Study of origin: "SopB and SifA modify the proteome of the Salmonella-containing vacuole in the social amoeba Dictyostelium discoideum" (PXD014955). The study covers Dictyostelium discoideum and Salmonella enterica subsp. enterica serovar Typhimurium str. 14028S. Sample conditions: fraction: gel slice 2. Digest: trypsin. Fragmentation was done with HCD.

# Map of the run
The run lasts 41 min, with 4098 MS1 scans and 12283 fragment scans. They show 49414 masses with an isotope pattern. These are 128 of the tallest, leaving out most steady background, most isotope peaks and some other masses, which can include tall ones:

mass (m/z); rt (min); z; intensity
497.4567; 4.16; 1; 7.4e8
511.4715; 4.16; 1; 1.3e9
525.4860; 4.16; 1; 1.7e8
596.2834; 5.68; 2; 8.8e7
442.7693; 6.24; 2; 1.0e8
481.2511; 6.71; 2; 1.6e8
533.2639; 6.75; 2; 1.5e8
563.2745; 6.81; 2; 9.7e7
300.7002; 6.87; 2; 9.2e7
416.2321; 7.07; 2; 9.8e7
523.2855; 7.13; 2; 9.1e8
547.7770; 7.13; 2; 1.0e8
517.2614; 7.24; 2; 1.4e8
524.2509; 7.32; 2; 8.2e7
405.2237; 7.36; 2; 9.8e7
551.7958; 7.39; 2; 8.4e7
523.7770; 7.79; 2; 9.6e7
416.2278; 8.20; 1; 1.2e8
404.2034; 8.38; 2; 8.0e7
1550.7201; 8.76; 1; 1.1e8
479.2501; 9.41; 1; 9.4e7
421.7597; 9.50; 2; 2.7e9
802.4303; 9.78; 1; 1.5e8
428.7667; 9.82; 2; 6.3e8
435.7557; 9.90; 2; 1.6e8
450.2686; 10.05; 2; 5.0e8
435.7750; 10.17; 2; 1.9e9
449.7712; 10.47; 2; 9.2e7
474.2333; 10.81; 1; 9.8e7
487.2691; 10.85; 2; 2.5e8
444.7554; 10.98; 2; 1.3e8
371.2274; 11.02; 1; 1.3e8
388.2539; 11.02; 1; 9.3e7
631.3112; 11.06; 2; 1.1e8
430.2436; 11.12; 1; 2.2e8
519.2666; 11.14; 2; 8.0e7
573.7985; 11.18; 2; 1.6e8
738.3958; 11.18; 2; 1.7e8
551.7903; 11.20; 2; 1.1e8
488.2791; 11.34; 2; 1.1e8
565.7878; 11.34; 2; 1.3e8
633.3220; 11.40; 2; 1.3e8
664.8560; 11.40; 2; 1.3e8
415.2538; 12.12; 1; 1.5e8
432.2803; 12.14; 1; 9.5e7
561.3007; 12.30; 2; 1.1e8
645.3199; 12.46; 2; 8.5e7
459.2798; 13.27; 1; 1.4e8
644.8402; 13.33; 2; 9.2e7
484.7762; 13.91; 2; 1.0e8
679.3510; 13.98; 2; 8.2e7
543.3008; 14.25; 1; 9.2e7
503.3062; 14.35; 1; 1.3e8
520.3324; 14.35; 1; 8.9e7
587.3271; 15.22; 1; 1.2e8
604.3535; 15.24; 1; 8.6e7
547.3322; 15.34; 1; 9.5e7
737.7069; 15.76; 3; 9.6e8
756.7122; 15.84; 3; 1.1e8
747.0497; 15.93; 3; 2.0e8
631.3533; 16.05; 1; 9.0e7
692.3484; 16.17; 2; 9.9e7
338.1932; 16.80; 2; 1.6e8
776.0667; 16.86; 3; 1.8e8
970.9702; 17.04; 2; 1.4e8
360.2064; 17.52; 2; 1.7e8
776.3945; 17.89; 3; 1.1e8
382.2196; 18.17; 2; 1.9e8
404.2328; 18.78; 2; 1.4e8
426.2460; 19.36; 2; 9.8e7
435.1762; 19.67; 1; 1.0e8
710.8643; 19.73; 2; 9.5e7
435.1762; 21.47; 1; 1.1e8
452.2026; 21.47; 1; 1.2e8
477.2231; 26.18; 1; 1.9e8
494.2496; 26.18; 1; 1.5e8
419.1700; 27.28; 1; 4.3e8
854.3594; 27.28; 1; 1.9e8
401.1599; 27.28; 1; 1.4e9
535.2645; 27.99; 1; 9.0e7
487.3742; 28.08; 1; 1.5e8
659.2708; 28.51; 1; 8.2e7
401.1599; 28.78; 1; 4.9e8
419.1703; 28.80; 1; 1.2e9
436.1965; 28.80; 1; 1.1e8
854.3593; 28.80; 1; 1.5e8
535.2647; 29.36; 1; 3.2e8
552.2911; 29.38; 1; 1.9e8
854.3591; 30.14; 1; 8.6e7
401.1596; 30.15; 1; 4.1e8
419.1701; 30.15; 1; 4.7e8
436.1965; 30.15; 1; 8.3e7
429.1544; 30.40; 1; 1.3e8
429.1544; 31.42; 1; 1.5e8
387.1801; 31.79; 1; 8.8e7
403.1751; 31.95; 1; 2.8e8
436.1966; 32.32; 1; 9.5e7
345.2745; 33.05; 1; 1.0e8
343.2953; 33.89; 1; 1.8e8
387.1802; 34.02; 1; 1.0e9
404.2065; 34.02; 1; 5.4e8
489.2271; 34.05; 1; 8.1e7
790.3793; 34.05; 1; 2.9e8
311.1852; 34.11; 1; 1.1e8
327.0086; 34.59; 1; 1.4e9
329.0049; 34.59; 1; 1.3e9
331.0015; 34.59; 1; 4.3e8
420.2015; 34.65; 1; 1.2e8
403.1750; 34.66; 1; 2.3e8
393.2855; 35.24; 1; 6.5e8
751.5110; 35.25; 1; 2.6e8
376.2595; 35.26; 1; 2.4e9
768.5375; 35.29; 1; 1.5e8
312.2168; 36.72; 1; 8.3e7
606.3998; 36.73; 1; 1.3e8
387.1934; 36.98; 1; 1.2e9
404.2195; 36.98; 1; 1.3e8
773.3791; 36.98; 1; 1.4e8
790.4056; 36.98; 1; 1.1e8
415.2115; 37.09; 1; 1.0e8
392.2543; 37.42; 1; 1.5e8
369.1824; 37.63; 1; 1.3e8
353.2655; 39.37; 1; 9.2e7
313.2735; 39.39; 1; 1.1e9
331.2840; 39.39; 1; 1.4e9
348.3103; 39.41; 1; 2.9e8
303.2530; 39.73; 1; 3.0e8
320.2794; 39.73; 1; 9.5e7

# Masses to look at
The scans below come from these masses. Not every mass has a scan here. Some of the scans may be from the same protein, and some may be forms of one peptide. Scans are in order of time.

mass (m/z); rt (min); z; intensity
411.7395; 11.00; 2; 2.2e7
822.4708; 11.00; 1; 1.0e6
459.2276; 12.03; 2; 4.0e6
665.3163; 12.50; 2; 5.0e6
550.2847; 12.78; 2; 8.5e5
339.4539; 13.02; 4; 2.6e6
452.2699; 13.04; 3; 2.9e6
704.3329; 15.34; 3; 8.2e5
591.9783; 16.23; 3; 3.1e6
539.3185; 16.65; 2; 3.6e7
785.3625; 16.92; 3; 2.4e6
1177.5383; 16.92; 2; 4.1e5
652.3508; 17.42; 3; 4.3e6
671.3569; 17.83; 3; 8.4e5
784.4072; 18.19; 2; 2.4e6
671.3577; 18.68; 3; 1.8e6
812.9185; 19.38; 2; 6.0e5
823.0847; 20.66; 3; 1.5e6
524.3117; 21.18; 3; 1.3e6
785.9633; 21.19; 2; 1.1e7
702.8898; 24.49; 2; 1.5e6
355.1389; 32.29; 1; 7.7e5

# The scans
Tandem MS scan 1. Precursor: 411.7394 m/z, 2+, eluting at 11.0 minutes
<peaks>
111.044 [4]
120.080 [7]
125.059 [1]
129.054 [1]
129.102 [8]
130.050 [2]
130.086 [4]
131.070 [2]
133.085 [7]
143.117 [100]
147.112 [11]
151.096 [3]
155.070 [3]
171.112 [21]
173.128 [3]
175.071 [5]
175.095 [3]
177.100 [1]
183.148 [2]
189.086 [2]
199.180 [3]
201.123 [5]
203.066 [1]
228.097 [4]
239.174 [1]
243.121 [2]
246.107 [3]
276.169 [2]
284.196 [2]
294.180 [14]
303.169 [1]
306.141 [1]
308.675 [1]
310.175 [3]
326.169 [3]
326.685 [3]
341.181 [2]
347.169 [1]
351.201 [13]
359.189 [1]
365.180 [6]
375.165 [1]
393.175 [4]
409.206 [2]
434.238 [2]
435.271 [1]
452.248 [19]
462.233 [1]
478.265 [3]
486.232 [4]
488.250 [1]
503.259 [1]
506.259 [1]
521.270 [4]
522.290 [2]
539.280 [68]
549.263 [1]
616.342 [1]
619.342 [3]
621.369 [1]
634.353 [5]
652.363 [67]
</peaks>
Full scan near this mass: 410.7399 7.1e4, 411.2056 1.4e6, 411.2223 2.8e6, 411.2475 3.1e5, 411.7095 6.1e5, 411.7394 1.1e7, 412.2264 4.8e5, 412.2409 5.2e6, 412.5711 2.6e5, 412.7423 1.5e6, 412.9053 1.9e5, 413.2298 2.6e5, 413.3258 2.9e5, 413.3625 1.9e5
Best match: GLISTGFK (confidence 99%)
Source protein: Multifunctional protein pyr1-3 (pyr1-3, P20054)
Identified fragments: y1 = 147.112; y2 = 294.180; y3 = 351.201; y4 = 452.248; y5 = 539.280; y6 = 652.363; y6^2 = 326.685; b2 = 171.112; b3 = 284.196; y1-H2O = 129.102; y1-NH3 = 130.086; y2-H2O = 276.169; y4-H2O = 434.238; y5-H2O = 521.270; y6-H2O = 634.353; a2 = 143.117; internal IS-CO = 173.128; internal ST = 189.086; internal IS = 201.123; internal STG-H2O = 228.097; internal STG = 246.107; internal TGF = 306.141; internal ISTG = 359.189; internal STGF = 393.175; F immonium = 120.080

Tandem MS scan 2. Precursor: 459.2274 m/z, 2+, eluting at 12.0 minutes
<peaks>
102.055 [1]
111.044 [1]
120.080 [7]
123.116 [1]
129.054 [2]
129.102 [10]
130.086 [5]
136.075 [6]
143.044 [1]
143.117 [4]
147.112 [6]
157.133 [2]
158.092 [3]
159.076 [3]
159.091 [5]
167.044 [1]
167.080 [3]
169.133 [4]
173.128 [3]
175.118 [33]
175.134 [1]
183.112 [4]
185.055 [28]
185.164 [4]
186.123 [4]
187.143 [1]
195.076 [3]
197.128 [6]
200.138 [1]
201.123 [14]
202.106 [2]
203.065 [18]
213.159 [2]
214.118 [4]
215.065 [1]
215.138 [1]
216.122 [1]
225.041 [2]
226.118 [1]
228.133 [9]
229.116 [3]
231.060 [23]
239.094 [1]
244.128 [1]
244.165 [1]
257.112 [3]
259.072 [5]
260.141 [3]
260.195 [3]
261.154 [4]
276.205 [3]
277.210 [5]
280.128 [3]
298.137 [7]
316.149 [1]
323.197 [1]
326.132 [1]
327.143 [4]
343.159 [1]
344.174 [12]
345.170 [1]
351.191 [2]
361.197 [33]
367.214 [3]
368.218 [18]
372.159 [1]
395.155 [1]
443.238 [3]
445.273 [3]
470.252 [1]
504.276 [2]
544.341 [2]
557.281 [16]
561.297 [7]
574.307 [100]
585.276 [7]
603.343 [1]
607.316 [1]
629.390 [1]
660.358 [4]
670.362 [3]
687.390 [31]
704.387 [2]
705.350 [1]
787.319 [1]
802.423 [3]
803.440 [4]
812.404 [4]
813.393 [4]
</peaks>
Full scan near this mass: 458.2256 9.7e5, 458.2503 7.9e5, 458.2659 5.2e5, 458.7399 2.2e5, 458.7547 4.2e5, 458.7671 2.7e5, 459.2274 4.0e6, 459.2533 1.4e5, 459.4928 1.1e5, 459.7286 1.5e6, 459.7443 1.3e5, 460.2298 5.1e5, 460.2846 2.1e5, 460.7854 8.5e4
Best match: DDINVWR (confidence 98%)
Source protein: Multifunctional protein pyr1-3 (pyr1-3, P20054)
Identified fragments: y1 = 175.118; y2 = 361.197; y4 = 574.307; y5 = 687.390; y6 = 802.423; b2 = 231.060; y1-NH3 = 158.092; y2-NH3 = 344.174; y3-NH3 = 443.238; y4-NH3 = 557.281; y5-NH3 = 670.362; b3-H2O = 326.132; a2 = 203.065; a3 = 316.149; internal NV-CO = 186.123; internal IN-CO = 200.138; internal DI-CO = 201.123; internal NV = 214.118; internal IN = 228.133; internal DI = 229.116; internal DIN = 343.159; W immonium = 159.091

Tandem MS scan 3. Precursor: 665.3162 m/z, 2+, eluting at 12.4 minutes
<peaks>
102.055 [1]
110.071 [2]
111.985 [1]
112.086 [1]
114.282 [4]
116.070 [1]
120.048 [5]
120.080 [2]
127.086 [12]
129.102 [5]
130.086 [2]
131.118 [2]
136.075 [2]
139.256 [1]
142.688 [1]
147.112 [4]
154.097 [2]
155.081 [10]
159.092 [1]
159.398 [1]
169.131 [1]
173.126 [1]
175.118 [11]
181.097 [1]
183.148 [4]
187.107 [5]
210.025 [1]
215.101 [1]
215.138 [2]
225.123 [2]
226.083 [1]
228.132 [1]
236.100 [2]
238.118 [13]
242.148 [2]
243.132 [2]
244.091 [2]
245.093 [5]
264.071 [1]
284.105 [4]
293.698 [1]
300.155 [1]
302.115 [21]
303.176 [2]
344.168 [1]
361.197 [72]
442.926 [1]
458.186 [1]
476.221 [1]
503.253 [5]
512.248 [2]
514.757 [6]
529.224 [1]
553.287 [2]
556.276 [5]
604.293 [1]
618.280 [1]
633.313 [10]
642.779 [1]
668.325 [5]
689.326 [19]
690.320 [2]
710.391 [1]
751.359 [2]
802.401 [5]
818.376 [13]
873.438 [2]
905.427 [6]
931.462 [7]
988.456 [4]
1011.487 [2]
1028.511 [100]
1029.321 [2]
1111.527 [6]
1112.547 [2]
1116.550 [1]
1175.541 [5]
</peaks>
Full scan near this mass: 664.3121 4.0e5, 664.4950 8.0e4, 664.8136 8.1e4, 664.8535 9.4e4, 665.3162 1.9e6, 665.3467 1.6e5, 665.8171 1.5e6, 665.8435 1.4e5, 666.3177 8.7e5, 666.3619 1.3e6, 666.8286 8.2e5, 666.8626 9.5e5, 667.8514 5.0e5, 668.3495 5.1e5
Best match: GPM[+15.9949]PIENVDWR (confidence 99%)
Source protein: Multifunctional protein pyr1-3 (pyr1-3, P20054)
Identified fragments: y1 = 175.118; y2 = 361.197; y3 = 476.221; y5 = 689.326; y6 = 818.376; y7 = 931.462; y8 = 1028.511; y8^2 = 514.757; y9 = 1175.541; b2 = 155.081; b3 = 302.115; b5 = 512.248; y2-NH3 = 344.168; y8-NH3 = 1011.487; b3-CH4SO = 238.118; b3-H2O = 284.105; b9-CH4SO = 905.427; a2 = 127.086; precursor-CH4SO^2 = 633.313; internal VD-CO = 187.107; internal VD = 215.101; internal IE-CO = 215.138; internal IE-H2O = 225.123; internal EN-H2O = 226.083; internal IE = 243.132; internal EN = 244.091; internal PM[+15.9949] = 245.093; internal ENVD = 458.186; internal PIENVD = 668.325; E immonium = 102.055; R-NH3 immonium = 112.086; W immonium = 159.092

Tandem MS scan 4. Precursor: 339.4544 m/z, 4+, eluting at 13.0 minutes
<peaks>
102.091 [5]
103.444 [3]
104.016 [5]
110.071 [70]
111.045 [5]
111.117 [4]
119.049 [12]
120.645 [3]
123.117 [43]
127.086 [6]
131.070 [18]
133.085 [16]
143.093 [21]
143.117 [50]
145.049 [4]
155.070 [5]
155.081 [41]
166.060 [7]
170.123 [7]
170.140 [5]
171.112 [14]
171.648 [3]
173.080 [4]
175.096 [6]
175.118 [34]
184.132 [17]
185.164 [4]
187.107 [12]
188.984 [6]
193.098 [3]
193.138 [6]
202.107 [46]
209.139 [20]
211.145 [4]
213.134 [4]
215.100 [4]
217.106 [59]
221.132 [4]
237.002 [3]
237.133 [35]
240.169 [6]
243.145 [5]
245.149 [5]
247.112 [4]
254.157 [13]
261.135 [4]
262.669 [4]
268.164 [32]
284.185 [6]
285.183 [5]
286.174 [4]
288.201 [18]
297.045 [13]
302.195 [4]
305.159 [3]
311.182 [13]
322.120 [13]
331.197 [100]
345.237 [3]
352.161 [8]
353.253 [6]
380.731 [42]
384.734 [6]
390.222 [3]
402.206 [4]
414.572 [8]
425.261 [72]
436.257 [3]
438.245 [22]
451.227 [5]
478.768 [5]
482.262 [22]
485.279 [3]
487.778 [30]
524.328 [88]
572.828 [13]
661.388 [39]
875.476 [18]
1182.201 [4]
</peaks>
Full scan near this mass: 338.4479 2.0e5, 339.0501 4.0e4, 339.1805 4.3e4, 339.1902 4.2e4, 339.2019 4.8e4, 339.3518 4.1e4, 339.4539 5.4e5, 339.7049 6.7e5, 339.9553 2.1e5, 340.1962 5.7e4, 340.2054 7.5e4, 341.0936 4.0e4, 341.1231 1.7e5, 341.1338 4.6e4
Best match: LPGLVDVHVHLR (confidence 99%)
Source protein: Multifunctional protein pyr1-3 (pyr1-3, P20054)
Identified fragments: y1 = 175.118; y2 = 288.201; y3 = 425.261; y3^2 = 213.134; y4 = 524.328; y4^2 = 262.669; y5 = 661.388; y5^2 = 331.197; y5^3 = 221.132; y6^2 = 380.731; y6^3 = 254.157; y7 = 875.476; y7^2 = 438.245; y8^2 = 487.778; y10^2 = 572.828; y11^3 = 414.572; y11^4 = 311.182; b2 = 211.145; b3 = 268.164; y8-H2O^2 = 478.768; a3 = 240.169; internal PG-CO = 127.086; internal GL-CO = 143.117; internal PG = 155.081; internal GL = 171.112; internal VD-CO = 187.107; internal VH-CO = 209.139; internal VD = 215.100; internal VH = 237.133; internal DVH = 352.161; internal VDVH = 451.227; internal PGLVD = 482.262; H immonium = 110.071

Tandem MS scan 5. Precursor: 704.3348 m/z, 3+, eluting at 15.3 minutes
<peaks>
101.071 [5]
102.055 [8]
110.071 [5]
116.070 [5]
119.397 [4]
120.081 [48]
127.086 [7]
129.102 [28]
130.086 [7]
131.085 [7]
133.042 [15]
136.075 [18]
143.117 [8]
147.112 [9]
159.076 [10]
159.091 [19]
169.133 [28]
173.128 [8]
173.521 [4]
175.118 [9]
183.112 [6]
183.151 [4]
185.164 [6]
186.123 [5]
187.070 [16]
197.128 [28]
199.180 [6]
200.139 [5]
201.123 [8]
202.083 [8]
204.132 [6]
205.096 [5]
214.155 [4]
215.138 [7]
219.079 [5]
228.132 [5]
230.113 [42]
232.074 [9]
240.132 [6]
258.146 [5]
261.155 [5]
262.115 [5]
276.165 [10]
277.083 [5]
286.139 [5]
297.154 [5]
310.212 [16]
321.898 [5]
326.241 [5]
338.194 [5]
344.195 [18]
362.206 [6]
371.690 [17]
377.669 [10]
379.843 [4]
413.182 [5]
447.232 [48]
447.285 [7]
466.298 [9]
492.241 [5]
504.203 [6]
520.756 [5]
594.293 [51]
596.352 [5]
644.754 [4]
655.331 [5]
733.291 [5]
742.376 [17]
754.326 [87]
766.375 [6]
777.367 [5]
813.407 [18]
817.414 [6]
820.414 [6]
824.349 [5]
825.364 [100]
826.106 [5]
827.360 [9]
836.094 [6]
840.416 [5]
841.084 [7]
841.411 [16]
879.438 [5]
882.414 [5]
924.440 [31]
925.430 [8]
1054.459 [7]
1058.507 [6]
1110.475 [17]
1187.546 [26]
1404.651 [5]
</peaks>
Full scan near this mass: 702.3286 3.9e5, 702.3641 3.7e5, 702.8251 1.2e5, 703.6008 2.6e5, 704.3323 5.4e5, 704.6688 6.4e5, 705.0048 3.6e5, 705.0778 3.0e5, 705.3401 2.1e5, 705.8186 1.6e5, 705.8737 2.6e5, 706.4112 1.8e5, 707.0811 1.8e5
Best match: PVLGVEM[+15.9949]ASTGEVAC[+57.0215]FGNTR (confidence 99%)
Source protein: Multifunctional protein pyr1-3 (pyr1-3, P20054)
Identified fragments: y1 = 175.118; y2 = 276.165; y4 = 447.232; y5 = 594.293; y6 = 754.326; y6^2 = 377.669; y7 = 825.364; y7^2 = 413.182; y8 = 924.440; y10 = 1110.475; b2 = 197.128; b3 = 310.212; b5 = 466.298; b7 = 742.376; b8 = 813.407; b11 = 1058.507; b12 = 1187.546; a2 = 169.133; internal AS = 159.076; internal GE = 187.070; internal FG = 205.096; internal M[+15.9949]A = 219.079; internal AC[+57.0215] = 232.074; internal EM[+15.9949] = 277.083; internal GVE = 286.139; E immonium = 102.055; F immonium = 120.081; C(cam) immonium = 133.042

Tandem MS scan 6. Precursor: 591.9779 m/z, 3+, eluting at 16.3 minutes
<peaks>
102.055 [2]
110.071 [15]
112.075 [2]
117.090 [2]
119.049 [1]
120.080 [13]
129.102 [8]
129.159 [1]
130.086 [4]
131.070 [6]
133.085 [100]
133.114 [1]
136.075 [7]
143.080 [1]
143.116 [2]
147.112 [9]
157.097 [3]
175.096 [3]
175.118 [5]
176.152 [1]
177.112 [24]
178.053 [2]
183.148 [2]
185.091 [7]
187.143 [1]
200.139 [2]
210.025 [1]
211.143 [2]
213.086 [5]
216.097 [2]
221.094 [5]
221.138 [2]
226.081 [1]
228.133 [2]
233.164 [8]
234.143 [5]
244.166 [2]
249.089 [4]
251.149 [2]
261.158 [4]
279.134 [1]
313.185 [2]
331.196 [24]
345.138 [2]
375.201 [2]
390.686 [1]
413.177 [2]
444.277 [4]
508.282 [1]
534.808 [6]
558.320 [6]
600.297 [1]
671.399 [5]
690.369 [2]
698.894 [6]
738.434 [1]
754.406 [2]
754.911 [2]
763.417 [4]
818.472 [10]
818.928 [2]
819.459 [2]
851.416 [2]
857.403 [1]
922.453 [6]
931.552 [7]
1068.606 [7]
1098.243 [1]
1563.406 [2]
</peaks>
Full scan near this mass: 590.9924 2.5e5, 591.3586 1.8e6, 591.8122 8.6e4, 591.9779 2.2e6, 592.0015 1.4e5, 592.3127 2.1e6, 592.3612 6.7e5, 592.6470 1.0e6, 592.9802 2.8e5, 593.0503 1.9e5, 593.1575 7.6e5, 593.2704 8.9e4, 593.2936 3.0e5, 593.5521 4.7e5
Best match: M[+15.9949]TENTIHLFINLPSK (confidence 99%)
Source protein: Multifunctional protein pyr1-3 (pyr1-3, P20054)
Identified fragments: y1 = 147.112; y2 = 234.143; y3 = 331.196; y4 = 444.277; y5 = 558.320; y6 = 671.399; y7 = 818.472; y8 = 931.552; y9 = 1068.606; y9^2 = 534.808; y12^2 = 698.894; y13^2 = 763.417; b2 = 249.089; y1-H2O = 129.102; y1-NH3 = 130.086; y3-H2O = 313.185; y3-H2O^2 = 157.097; y13-H2O^2 = 754.406; b2-CH4SO = 185.091; b7-H2O^2 = 413.177; a2 = 221.094; internal TEN = 345.138; internal FIN = 375.201; E immonium = 102.055; H immonium = 110.071; F immonium = 120.080; y13-H2O^2+i = 754.911

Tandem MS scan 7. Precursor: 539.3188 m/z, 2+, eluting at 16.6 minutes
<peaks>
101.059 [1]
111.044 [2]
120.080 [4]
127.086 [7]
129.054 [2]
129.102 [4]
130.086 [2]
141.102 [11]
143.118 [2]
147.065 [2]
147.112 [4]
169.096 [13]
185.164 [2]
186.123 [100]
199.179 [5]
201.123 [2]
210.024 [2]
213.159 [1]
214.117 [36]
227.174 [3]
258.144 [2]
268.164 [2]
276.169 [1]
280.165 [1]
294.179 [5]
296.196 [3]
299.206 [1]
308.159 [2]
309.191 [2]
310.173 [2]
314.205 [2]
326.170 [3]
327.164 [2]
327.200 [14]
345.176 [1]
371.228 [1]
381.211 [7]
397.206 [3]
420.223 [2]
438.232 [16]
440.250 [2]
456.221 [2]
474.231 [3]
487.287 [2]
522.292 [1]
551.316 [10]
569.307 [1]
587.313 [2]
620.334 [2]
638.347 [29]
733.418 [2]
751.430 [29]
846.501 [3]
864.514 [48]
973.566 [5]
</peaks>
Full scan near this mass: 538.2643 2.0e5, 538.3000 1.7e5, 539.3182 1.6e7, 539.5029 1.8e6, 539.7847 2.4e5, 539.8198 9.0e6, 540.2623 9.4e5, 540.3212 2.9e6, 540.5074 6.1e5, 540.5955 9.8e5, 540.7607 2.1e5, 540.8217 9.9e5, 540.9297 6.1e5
Best match: NVLLSIGSFK (confidence 99%)
Source protein: Multifunctional protein pyr1-3 (pyr1-3, P20054)
Identified fragments: y1 = 147.112; y2 = 294.179; y3 = 381.211; y4 = 438.232; y5 = 551.316; y6 = 638.347; y7 = 751.430; y8 = 864.514; b2 = 214.117; b3 = 327.200; y1-H2O = 129.102; y1-NH3 = 130.086; y2-H2O = 276.169; y4-H2O = 420.223; y6-H2O = 620.334; y7-H2O = 733.418; y8-H2O = 846.501; b3-H2O = 309.191; b3-NH3 = 310.173; a2 = 186.123; a3 = 299.206; internal VL-CO = 185.164; internal LL-CO = 199.179; internal LS = 201.123; internal VL = 213.159; internal LL = 227.174; internal SIG = 258.144; internal LLS-H2O = 296.196; internal LLS = 314.205; internal SIGS = 345.176; internal LSIG = 371.228; F immonium = 120.080

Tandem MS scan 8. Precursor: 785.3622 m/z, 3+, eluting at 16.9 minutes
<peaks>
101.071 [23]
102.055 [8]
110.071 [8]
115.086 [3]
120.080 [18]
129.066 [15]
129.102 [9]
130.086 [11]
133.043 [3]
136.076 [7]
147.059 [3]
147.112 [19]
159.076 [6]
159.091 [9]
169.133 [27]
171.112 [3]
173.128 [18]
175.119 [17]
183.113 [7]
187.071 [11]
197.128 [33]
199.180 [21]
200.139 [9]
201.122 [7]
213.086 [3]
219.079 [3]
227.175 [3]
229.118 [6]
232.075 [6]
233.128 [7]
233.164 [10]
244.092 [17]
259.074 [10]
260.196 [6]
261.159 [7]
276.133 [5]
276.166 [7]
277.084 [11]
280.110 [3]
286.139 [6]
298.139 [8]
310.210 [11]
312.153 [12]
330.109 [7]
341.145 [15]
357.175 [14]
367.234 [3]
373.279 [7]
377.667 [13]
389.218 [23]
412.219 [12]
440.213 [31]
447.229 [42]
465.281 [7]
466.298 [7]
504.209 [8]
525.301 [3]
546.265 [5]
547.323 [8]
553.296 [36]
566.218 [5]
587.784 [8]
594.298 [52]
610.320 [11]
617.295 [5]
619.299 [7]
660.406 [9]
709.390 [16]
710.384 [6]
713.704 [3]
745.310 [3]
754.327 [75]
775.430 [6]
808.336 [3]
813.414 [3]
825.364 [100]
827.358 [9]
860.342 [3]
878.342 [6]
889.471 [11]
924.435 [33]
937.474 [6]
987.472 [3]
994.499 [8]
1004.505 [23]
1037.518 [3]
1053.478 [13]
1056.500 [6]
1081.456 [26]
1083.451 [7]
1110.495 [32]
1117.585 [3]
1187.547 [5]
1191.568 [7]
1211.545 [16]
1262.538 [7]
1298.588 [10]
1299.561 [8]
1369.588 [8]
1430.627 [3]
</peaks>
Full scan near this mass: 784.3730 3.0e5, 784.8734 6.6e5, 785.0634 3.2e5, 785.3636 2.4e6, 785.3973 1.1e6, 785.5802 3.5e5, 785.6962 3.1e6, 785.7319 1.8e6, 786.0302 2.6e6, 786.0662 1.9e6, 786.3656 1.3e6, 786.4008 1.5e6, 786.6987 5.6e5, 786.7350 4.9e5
Relative to scan 5, this peptide measures about 243.08 Da heavier. Shared peaks include that scan's y2, y4, y5, y6, y6^2, y7, y8 and y10. Shifted by that mass: that scan's b2 to 440.213 (b5 here), b3 to 553.296 (b6 here), b5 to 709.390 (b8 here), b8 to 1056.500 (b11 here).
Best match: GADPVLGVEM[+15.9949]ASTGEVAC[+57.0215]FGNTR (confidence 99%)
Source protein: Multifunctional protein pyr1-3 (pyr1-3, P20054)
Identified fragments: y1 = 175.119; y2 = 276.166; y4 = 447.229; y5 = 594.298; y6 = 754.327; y6^2 = 377.667; y7 = 825.364; y8 = 924.435; y9 = 1053.478; y10 = 1110.495; y11 = 1211.545; y12 = 1298.588; b2 = 129.066; b3 = 244.092; b4 = 341.145; b5 = 440.213; b6 = 553.296; b7 = 610.320; b8 = 709.390; b11 = 1056.500; y7-NH3 = 808.336; a2 = 101.071; a5 = 412.219; a6 = 525.301; internal AS = 159.076; internal PV-CO = 169.133; internal LG = 171.112; internal AD = 187.071; internal PV = 197.128; internal VE-CO = 201.122; internal DP = 213.086; internal M[+15.9949]A = 219.079; internal VE = 229.118; internal AC[+57.0215] = 232.075; internal EM[+15.9949]-H2O = 259.074; internal EM[+15.9949] = 277.084; internal GVE = 286.139; internal PVL = 310.210; internal DPV = 312.153; internal GEVA = 357.175; internal PVLG = 367.234; internal PVLGV = 466.298; E immonium = 102.055; F immonium = 120.080; C(cam) immonium = 133.043

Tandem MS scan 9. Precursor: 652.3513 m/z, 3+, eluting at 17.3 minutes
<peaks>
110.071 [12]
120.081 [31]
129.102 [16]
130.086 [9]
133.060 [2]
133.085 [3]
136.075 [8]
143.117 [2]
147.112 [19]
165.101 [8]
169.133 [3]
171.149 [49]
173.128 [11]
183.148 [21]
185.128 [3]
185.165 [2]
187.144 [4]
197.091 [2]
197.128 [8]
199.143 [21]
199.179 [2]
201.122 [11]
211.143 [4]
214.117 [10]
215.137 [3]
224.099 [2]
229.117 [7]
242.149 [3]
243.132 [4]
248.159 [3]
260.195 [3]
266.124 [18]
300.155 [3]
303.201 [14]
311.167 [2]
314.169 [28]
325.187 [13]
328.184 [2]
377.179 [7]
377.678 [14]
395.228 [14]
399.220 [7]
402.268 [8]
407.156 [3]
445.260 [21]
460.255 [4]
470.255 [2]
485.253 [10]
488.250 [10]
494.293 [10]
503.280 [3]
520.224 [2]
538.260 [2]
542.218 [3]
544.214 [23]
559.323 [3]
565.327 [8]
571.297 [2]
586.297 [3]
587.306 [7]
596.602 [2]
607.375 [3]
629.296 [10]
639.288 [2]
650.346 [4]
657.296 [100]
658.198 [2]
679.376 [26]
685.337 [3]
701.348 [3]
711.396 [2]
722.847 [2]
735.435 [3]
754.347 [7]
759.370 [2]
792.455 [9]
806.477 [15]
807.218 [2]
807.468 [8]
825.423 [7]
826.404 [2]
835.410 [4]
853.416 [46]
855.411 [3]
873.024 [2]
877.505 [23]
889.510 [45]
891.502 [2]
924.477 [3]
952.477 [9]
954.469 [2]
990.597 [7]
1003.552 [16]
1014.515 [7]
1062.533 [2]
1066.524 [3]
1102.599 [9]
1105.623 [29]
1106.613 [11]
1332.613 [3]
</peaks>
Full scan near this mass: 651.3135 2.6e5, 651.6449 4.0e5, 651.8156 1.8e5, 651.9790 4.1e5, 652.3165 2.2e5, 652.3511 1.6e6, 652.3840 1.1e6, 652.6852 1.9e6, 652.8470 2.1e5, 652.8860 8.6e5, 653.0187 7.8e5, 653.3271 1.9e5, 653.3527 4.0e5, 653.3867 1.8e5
Best match: HQYDLPVVNPINYVGVK (confidence 99%)
Source protein: Multifunctional protein pyr1-3 (pyr1-3, P20054)
Identified fragments: y1 = 147.112; y3 = 303.201; y4 = 402.268; y5 = 565.327; y6 = 679.376; y7 = 792.455; y8 = 889.510; y8^2 = 445.260; y9 = 1003.552; b2 = 266.124; b4 = 544.214; b5 = 657.296; b6 = 754.347; b6^2 = 377.678; b7 = 853.416; b8 = 952.477; b9 = 1066.524; y1-H2O = 129.102; y1-NH3 = 130.086; b5-H2O = 639.288; b7-H2O = 835.410; a7 = 825.423; internal PV-CO = 169.133; internal LP-CO = 183.148; internal PV = 197.128; internal DL-CO = 201.122; internal LP = 211.143; internal VN = 214.117; internal DL = 229.117; internal VNP = 311.167; internal NPI = 325.187; internal NYV = 377.179; internal QYD = 407.156; internal PINY = 488.250; H immonium = 110.071; Y immonium = 136.075
Likely also present: VVDLAAQIVFTK, 2+, precursor 652.39. Ions: b2 = 199.143; y2 = 248.159; b3 = 314.169; y3 = 395.228; y4 = 494.293; y5 = 607.375; y6 = 735.435; y7 = 806.477; y8 = 877.505; y9 = 990.597; y10 = 1105.623

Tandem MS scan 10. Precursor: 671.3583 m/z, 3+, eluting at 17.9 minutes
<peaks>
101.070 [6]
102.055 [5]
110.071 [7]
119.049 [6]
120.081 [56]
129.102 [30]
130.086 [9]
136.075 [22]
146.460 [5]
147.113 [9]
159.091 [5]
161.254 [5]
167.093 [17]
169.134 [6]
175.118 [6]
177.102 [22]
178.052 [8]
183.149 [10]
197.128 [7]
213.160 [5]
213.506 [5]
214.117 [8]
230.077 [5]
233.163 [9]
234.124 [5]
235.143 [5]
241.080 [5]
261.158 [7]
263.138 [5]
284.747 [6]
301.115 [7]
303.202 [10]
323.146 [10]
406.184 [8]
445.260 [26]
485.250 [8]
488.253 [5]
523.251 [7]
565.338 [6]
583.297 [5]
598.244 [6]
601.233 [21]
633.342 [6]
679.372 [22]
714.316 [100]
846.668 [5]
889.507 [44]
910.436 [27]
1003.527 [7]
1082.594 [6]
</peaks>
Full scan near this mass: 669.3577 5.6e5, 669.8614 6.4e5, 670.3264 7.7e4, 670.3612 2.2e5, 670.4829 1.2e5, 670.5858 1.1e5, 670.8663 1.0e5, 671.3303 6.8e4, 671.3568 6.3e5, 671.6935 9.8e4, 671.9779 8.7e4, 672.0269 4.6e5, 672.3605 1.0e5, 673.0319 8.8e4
Best match: [+57.0215]-HQYDLPVVNPINYVGVK (confidence 50%); else H[+57.0215]QYDLPVVNPINYVGVK (confidence 25%)
The fragments leave the site open.
Source protein: Multifunctional protein pyr1-3 (pyr1-3, P20054), if the peptide is right
Identified fragments under the best match: y1 = 147.113; y3 = 303.202; y5 = 565.338; y6 = 679.372; y8 = 889.507; y8^2 = 445.260; b2 = 323.146; b4 = 601.233; b4^2 = 301.115; b5 = 714.316; b6^2 = 406.184; b7 = 910.436; y1-H2O = 129.102; y1-NH3 = 130.086; a1 = 167.093; internal PV-CO = 169.134; internal PV = 197.128; internal VN = 214.117; internal YV-CO = 235.143; internal YV = 263.138; Q immonium = 101.070; H immonium = 110.071; Y immonium = 136.075

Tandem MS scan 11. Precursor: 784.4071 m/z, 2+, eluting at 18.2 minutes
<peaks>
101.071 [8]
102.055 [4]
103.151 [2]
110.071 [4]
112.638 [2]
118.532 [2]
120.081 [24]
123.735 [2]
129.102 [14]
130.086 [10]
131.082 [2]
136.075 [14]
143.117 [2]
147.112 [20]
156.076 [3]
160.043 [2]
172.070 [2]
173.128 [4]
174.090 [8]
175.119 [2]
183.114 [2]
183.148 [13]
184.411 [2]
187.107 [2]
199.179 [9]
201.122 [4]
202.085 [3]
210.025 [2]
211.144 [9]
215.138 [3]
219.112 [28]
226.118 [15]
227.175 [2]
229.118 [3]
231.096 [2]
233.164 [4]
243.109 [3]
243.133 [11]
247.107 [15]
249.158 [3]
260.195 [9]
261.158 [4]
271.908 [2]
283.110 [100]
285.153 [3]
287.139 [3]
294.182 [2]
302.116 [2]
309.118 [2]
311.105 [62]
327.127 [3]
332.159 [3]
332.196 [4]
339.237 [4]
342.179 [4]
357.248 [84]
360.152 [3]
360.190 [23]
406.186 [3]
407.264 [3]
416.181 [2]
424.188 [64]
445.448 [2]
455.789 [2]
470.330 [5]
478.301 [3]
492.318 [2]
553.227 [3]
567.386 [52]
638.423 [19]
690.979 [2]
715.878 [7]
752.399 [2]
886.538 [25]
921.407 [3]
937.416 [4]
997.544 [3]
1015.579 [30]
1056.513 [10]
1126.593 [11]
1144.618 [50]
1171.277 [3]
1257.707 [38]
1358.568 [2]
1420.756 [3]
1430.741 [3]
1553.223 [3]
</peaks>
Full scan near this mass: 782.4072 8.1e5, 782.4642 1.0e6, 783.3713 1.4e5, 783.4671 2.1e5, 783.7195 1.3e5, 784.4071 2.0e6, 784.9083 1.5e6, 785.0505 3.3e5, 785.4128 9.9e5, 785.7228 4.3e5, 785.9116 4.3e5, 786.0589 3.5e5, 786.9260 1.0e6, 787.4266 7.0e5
Best match: M[+15.9949]YLEETFAPLPLK (confidence 99%)
Source protein: Multifunctional protein pyr1-3 (pyr1-3, P20054)
Identified fragments: y1 = 147.112; y2 = 260.195; y3 = 357.248; y4 = 470.330; y5 = 567.386; y6 = 638.423; y8 = 886.538; y9 = 1015.579; y10 = 1144.618; y11 = 1257.707; y12 = 1420.756; b2 = 311.105; b3 = 424.188; b4 = 553.227; y1-H2O = 129.102; y1-NH3 = 130.086; y3-H2O = 339.237; b2-CH4SO = 247.107; b3-CH4SO = 360.190; a2 = 283.110; internal PL-CO = 183.148; internal PL = 211.144; internal LE-CO = 215.138; internal FA = 219.112; internal ET = 231.096; internal LE = 243.133; E immonium = 102.055; F immonium = 120.081; Y immonium = 136.075

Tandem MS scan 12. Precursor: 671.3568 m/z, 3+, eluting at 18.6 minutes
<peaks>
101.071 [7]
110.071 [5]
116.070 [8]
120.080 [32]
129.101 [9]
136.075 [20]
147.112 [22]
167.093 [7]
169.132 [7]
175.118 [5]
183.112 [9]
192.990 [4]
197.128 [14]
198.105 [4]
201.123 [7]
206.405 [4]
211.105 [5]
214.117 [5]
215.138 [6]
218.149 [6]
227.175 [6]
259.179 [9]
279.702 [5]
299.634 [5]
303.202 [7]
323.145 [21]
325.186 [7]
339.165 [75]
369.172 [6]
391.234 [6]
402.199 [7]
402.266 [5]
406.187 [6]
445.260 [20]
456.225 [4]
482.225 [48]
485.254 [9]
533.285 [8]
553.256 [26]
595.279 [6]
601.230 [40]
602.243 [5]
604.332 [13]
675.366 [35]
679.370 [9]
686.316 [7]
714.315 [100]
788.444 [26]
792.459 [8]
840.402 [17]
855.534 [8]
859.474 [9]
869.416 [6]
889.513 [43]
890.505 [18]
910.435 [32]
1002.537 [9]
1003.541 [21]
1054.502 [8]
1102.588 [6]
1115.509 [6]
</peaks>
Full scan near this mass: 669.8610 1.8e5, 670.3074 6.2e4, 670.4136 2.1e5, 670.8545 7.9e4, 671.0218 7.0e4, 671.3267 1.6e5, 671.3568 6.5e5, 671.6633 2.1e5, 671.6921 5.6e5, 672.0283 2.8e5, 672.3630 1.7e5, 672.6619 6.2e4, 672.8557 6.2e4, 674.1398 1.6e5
Compared with scan 9, the neutral mass is about 57.02 Da heavier. Recurring here: that scan's y1, y3, y4, y6, y7, y8, y8^2 and y9. Moved by the same mass, divided by the ion's charge: that scan's b2 to 323.145, b4 to 601.230, b5 to 714.315, b6^2 to 406.187, b7 to 910.435.
Best match: [+57.0215]-HQYDLPVVNPINYVGVK (confidence 55%); else H[+57.0215]QYDLPVVNPINYVGVK (confidence 20%)
The fragments leave the site open.
Source protein: Multifunctional protein pyr1-3 (pyr1-3, P20054), if the peptide is right
Identified fragments under the best match: y1 = 147.112; y3 = 303.202; y4 = 402.266; y6 = 679.370; y7 = 792.459; y8 = 889.513; y8^2 = 445.260; y9 = 1003.541; b2 = 323.145; b4 = 601.230; b5 = 714.315; b6^2 = 406.187; b7 = 910.435; y1-H2O = 129.101; a1 = 167.093; a5 = 686.316; internal PV-CO = 169.132; internal PV = 197.128; internal VN = 214.117; internal NPI = 325.186; Q immonium = 101.071; H immonium = 110.071; Y immonium = 136.075

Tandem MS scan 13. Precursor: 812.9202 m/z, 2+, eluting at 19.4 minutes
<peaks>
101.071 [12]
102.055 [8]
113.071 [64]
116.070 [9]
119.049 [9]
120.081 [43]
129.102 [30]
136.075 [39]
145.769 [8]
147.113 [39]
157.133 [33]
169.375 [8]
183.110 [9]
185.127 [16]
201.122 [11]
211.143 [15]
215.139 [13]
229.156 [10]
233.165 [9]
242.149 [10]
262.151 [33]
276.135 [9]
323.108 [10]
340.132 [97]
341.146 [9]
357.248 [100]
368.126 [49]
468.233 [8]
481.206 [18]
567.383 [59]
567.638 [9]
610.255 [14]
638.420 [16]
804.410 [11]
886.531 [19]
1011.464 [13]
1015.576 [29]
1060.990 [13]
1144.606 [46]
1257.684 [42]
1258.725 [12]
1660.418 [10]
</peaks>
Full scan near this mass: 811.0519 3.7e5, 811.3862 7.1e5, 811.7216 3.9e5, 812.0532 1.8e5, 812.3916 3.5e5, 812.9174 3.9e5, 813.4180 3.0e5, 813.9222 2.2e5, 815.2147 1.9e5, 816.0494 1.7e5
Compared with scan 11, the neutral mass is about 57.03 Da heavier. Shared peaks include that scan's y1, y3, y5, y6, y8, y9, y10 and y11. Moved by the same mass: scan 11's b2 to 368.126, b3 to 481.206, b4 to 610.255.
Best match: [+57.0215]-M[+15.9949]YLEETFAPLPLK (confidence 65%)
Source protein: Multifunctional protein pyr1-3 (pyr1-3, P20054), if the peptide is right
Identified fragments: y1 = 147.113; y3 = 357.248; y5 = 567.383; y6 = 638.420; y8 = 886.531; y9 = 1015.576; y10 = 1144.606; y11 = 1257.684; b2 = 368.126; b3 = 481.206; b4 = 610.255; y1-H2O = 129.102; a2 = 340.132; precursor-NH3^2 = 804.410; internal PL = 211.143; E immonium = 102.055; F immonium = 120.081; Y immonium = 136.075

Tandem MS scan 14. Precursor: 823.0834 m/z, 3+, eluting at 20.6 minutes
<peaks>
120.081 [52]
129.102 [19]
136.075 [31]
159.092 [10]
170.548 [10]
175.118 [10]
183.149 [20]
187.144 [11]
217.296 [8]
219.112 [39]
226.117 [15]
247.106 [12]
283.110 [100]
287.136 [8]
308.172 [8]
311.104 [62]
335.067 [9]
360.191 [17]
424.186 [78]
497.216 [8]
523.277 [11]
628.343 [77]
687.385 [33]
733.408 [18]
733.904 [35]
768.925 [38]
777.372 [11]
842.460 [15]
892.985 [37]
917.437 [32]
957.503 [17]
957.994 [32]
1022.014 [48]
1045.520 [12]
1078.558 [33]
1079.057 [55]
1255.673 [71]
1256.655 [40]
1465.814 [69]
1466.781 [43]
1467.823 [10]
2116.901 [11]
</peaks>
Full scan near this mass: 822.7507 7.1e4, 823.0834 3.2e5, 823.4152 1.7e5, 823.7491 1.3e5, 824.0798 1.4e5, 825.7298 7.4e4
Best match: M[+15.9949]YLEETFAPLPLKDDINVWR isolated at M+1 (confidence 99%)
Source protein: Multifunctional protein pyr1-3 (pyr1-3, P20054)
Identified fragments: y1 = 175.118; y5 = 687.385; y7 = 917.437; y8 = 1045.520; y8^2 = 523.277; y10 = 1255.673; y10^2 = 628.343; y12 = 1465.814; y12^2 = 733.408; y13^2 = 768.925; y14^2 = 842.460; y15^2 = 892.985; y16^2 = 957.503; y17^2 = 1022.014; y18^2 = 1078.558; b2 = 311.104; b3 = 424.186; b2-CH4SO = 247.106; b3-CH4SO = 360.191; a2 = 283.110; internal FA = 219.112; F immonium = 120.081; Y immonium = 136.075; W immonium = 159.092; y12^2+i = 733.904; y18^2+i = 1079.057

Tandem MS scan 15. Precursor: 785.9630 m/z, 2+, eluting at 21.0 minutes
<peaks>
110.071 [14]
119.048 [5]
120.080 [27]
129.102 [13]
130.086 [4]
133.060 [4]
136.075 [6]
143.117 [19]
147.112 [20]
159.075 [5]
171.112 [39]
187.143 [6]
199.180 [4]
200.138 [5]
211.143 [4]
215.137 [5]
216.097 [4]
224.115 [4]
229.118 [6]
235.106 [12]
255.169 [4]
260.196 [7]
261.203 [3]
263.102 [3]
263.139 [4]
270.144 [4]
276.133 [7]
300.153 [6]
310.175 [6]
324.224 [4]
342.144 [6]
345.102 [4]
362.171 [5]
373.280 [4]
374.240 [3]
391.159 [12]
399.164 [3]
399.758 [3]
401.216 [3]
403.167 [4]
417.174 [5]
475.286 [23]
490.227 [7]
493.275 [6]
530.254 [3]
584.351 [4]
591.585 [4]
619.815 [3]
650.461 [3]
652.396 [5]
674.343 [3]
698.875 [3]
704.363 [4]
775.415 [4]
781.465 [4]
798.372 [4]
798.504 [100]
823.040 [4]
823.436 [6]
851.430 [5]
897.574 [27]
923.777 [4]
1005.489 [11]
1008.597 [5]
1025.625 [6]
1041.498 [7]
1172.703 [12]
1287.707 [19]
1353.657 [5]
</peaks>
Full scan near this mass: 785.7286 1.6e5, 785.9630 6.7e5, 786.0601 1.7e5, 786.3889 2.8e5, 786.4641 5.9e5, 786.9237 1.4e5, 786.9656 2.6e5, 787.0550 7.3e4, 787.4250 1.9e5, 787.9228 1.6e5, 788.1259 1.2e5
Best match: VAIDFQVPLITNIK (confidence 99%)
Source protein: Multifunctional protein pyr1-3 (pyr1-3, P20054)
Identified fragments: y1 = 147.112; y2 = 260.196; y3 = 374.240; y4 = 475.286; y7 = 798.504; y7^2 = 399.758; y8 = 897.574; y9 = 1025.625; y10 = 1172.703; y11 = 1287.707; b2 = 171.112; b6 = 674.343; y1-H2O = 129.102; y1-NH3 = 130.086; y9-NH3 = 1008.597; a2 = 143.117; internal IT-CO = 187.143; internal PL = 211.143; internal IT = 215.137; internal TN = 216.097; internal ID = 229.118; internal DF-CO = 235.106; internal DF = 263.102; internal FQ = 276.133; internal AID = 300.153; internal PLI = 324.224; internal DFQ = 391.159; internal DFQV = 490.227; internal PLITNI = 652.396; F immonium = 120.080

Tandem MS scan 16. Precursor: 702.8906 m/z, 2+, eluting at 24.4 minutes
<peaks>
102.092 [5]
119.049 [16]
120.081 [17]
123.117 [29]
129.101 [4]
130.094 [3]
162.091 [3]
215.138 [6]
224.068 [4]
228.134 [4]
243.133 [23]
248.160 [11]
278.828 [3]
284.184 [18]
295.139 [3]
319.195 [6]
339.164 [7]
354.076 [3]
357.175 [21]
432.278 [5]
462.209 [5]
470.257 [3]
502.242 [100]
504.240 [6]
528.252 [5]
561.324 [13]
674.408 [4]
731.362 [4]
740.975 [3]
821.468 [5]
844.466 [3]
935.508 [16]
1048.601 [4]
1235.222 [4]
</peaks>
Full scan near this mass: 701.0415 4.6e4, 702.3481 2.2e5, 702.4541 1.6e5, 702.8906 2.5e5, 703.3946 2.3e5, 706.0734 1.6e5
Best match: [+27.9949]-TLNINFIELATK (confidence 70%); else T[+27.9949]LNINFIELATK (confidence 15%)
The fragments leave the site open.
Source protein: Multifunctional protein pyr1-3 (pyr1-3, P20054)
Identified fragments under the best match: y2 = 248.160; y3 = 319.195; y4 = 432.278; y5 = 561.324; y6 = 674.408; y7 = 821.468; y8 = 935.508; y9 = 1048.601; b2 = 243.133; b3 = 357.175; b4 = 470.257; b6 = 731.362; b7 = 844.466; y1-H2O = 129.101; b3-H2O = 339.164; a2 = 215.138; internal LN = 228.134; internal NFIE = 504.240; F immonium = 120.081

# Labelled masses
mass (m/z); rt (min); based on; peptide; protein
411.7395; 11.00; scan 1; GLISTGFK; pyr1-3
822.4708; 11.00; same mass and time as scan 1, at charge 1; GLISTGFK; pyr1-3
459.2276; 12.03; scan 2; DDINVWR; pyr1-3
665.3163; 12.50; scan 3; GPM[+15.9949]PIENVDWR; pyr1-3
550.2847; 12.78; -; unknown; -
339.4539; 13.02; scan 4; LPGLVDVHVHLR; pyr1-3
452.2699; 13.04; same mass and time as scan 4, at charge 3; LPGLVDVHVHLR; pyr1-3
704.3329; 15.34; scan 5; PVLGVEM[+15.9949]ASTGEVAC[+57.0215]FGNTR; pyr1-3
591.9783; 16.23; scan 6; M[+15.9949]TENTIHLFINLPSK; pyr1-3
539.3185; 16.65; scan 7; NVLLSIGSFK; pyr1-3
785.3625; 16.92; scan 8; GADPVLGVEM[+15.9949]ASTGEVAC[+57.0215]FGNTR; pyr1-3
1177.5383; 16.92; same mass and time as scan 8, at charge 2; GADPVLGVEM[+15.9949]ASTGEVAC[+57.0215]FGNTR; pyr1-3
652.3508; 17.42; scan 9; HQYDLPVVNPINYVGVK; pyr1-3
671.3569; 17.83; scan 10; [+57.0215]-HQYDLPVVNPINYVGVK (only a guess); pyr1-3, if the peptide is right
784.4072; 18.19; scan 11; M[+15.9949]YLEETFAPLPLK; pyr1-3
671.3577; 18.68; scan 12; [+57.0215]-HQYDLPVVNPINYVGVK (uncertain); pyr1-3, if the peptide is right
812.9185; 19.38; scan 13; [+57.0215]-M[+15.9949]YLEETFAPLPLK (uncertain); pyr1-3, if the peptide is right
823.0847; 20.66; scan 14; M[+15.9949]YLEETFAPLPLKDDINVWR isolated at M+1; pyr1-3
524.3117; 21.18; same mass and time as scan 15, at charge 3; VAIDFQVPLITNIK; pyr1-3
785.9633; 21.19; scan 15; VAIDFQVPLITNIK; pyr1-3
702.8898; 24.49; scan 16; [+27.9949]-TLNINFIELATK (site uncertain); pyr1-3
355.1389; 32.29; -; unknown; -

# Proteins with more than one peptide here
- Scans 1, 2, 3, 4, 5, 6, 7, 8, 9, 11, 14, 15 and 16: 13 peptides of Multifunctional protein pyr1-3 (pyr1-3, P20054). These scans cover residues 1246-1257, 1262-1278, 1289-1311, 1318-1325, 1330-1339, 1394-1408, 1427-1440, 1454-1464, 1472-1483 and 1565-1584 of its 2225 residues. Scans 10, 12 and 13 may belong here too.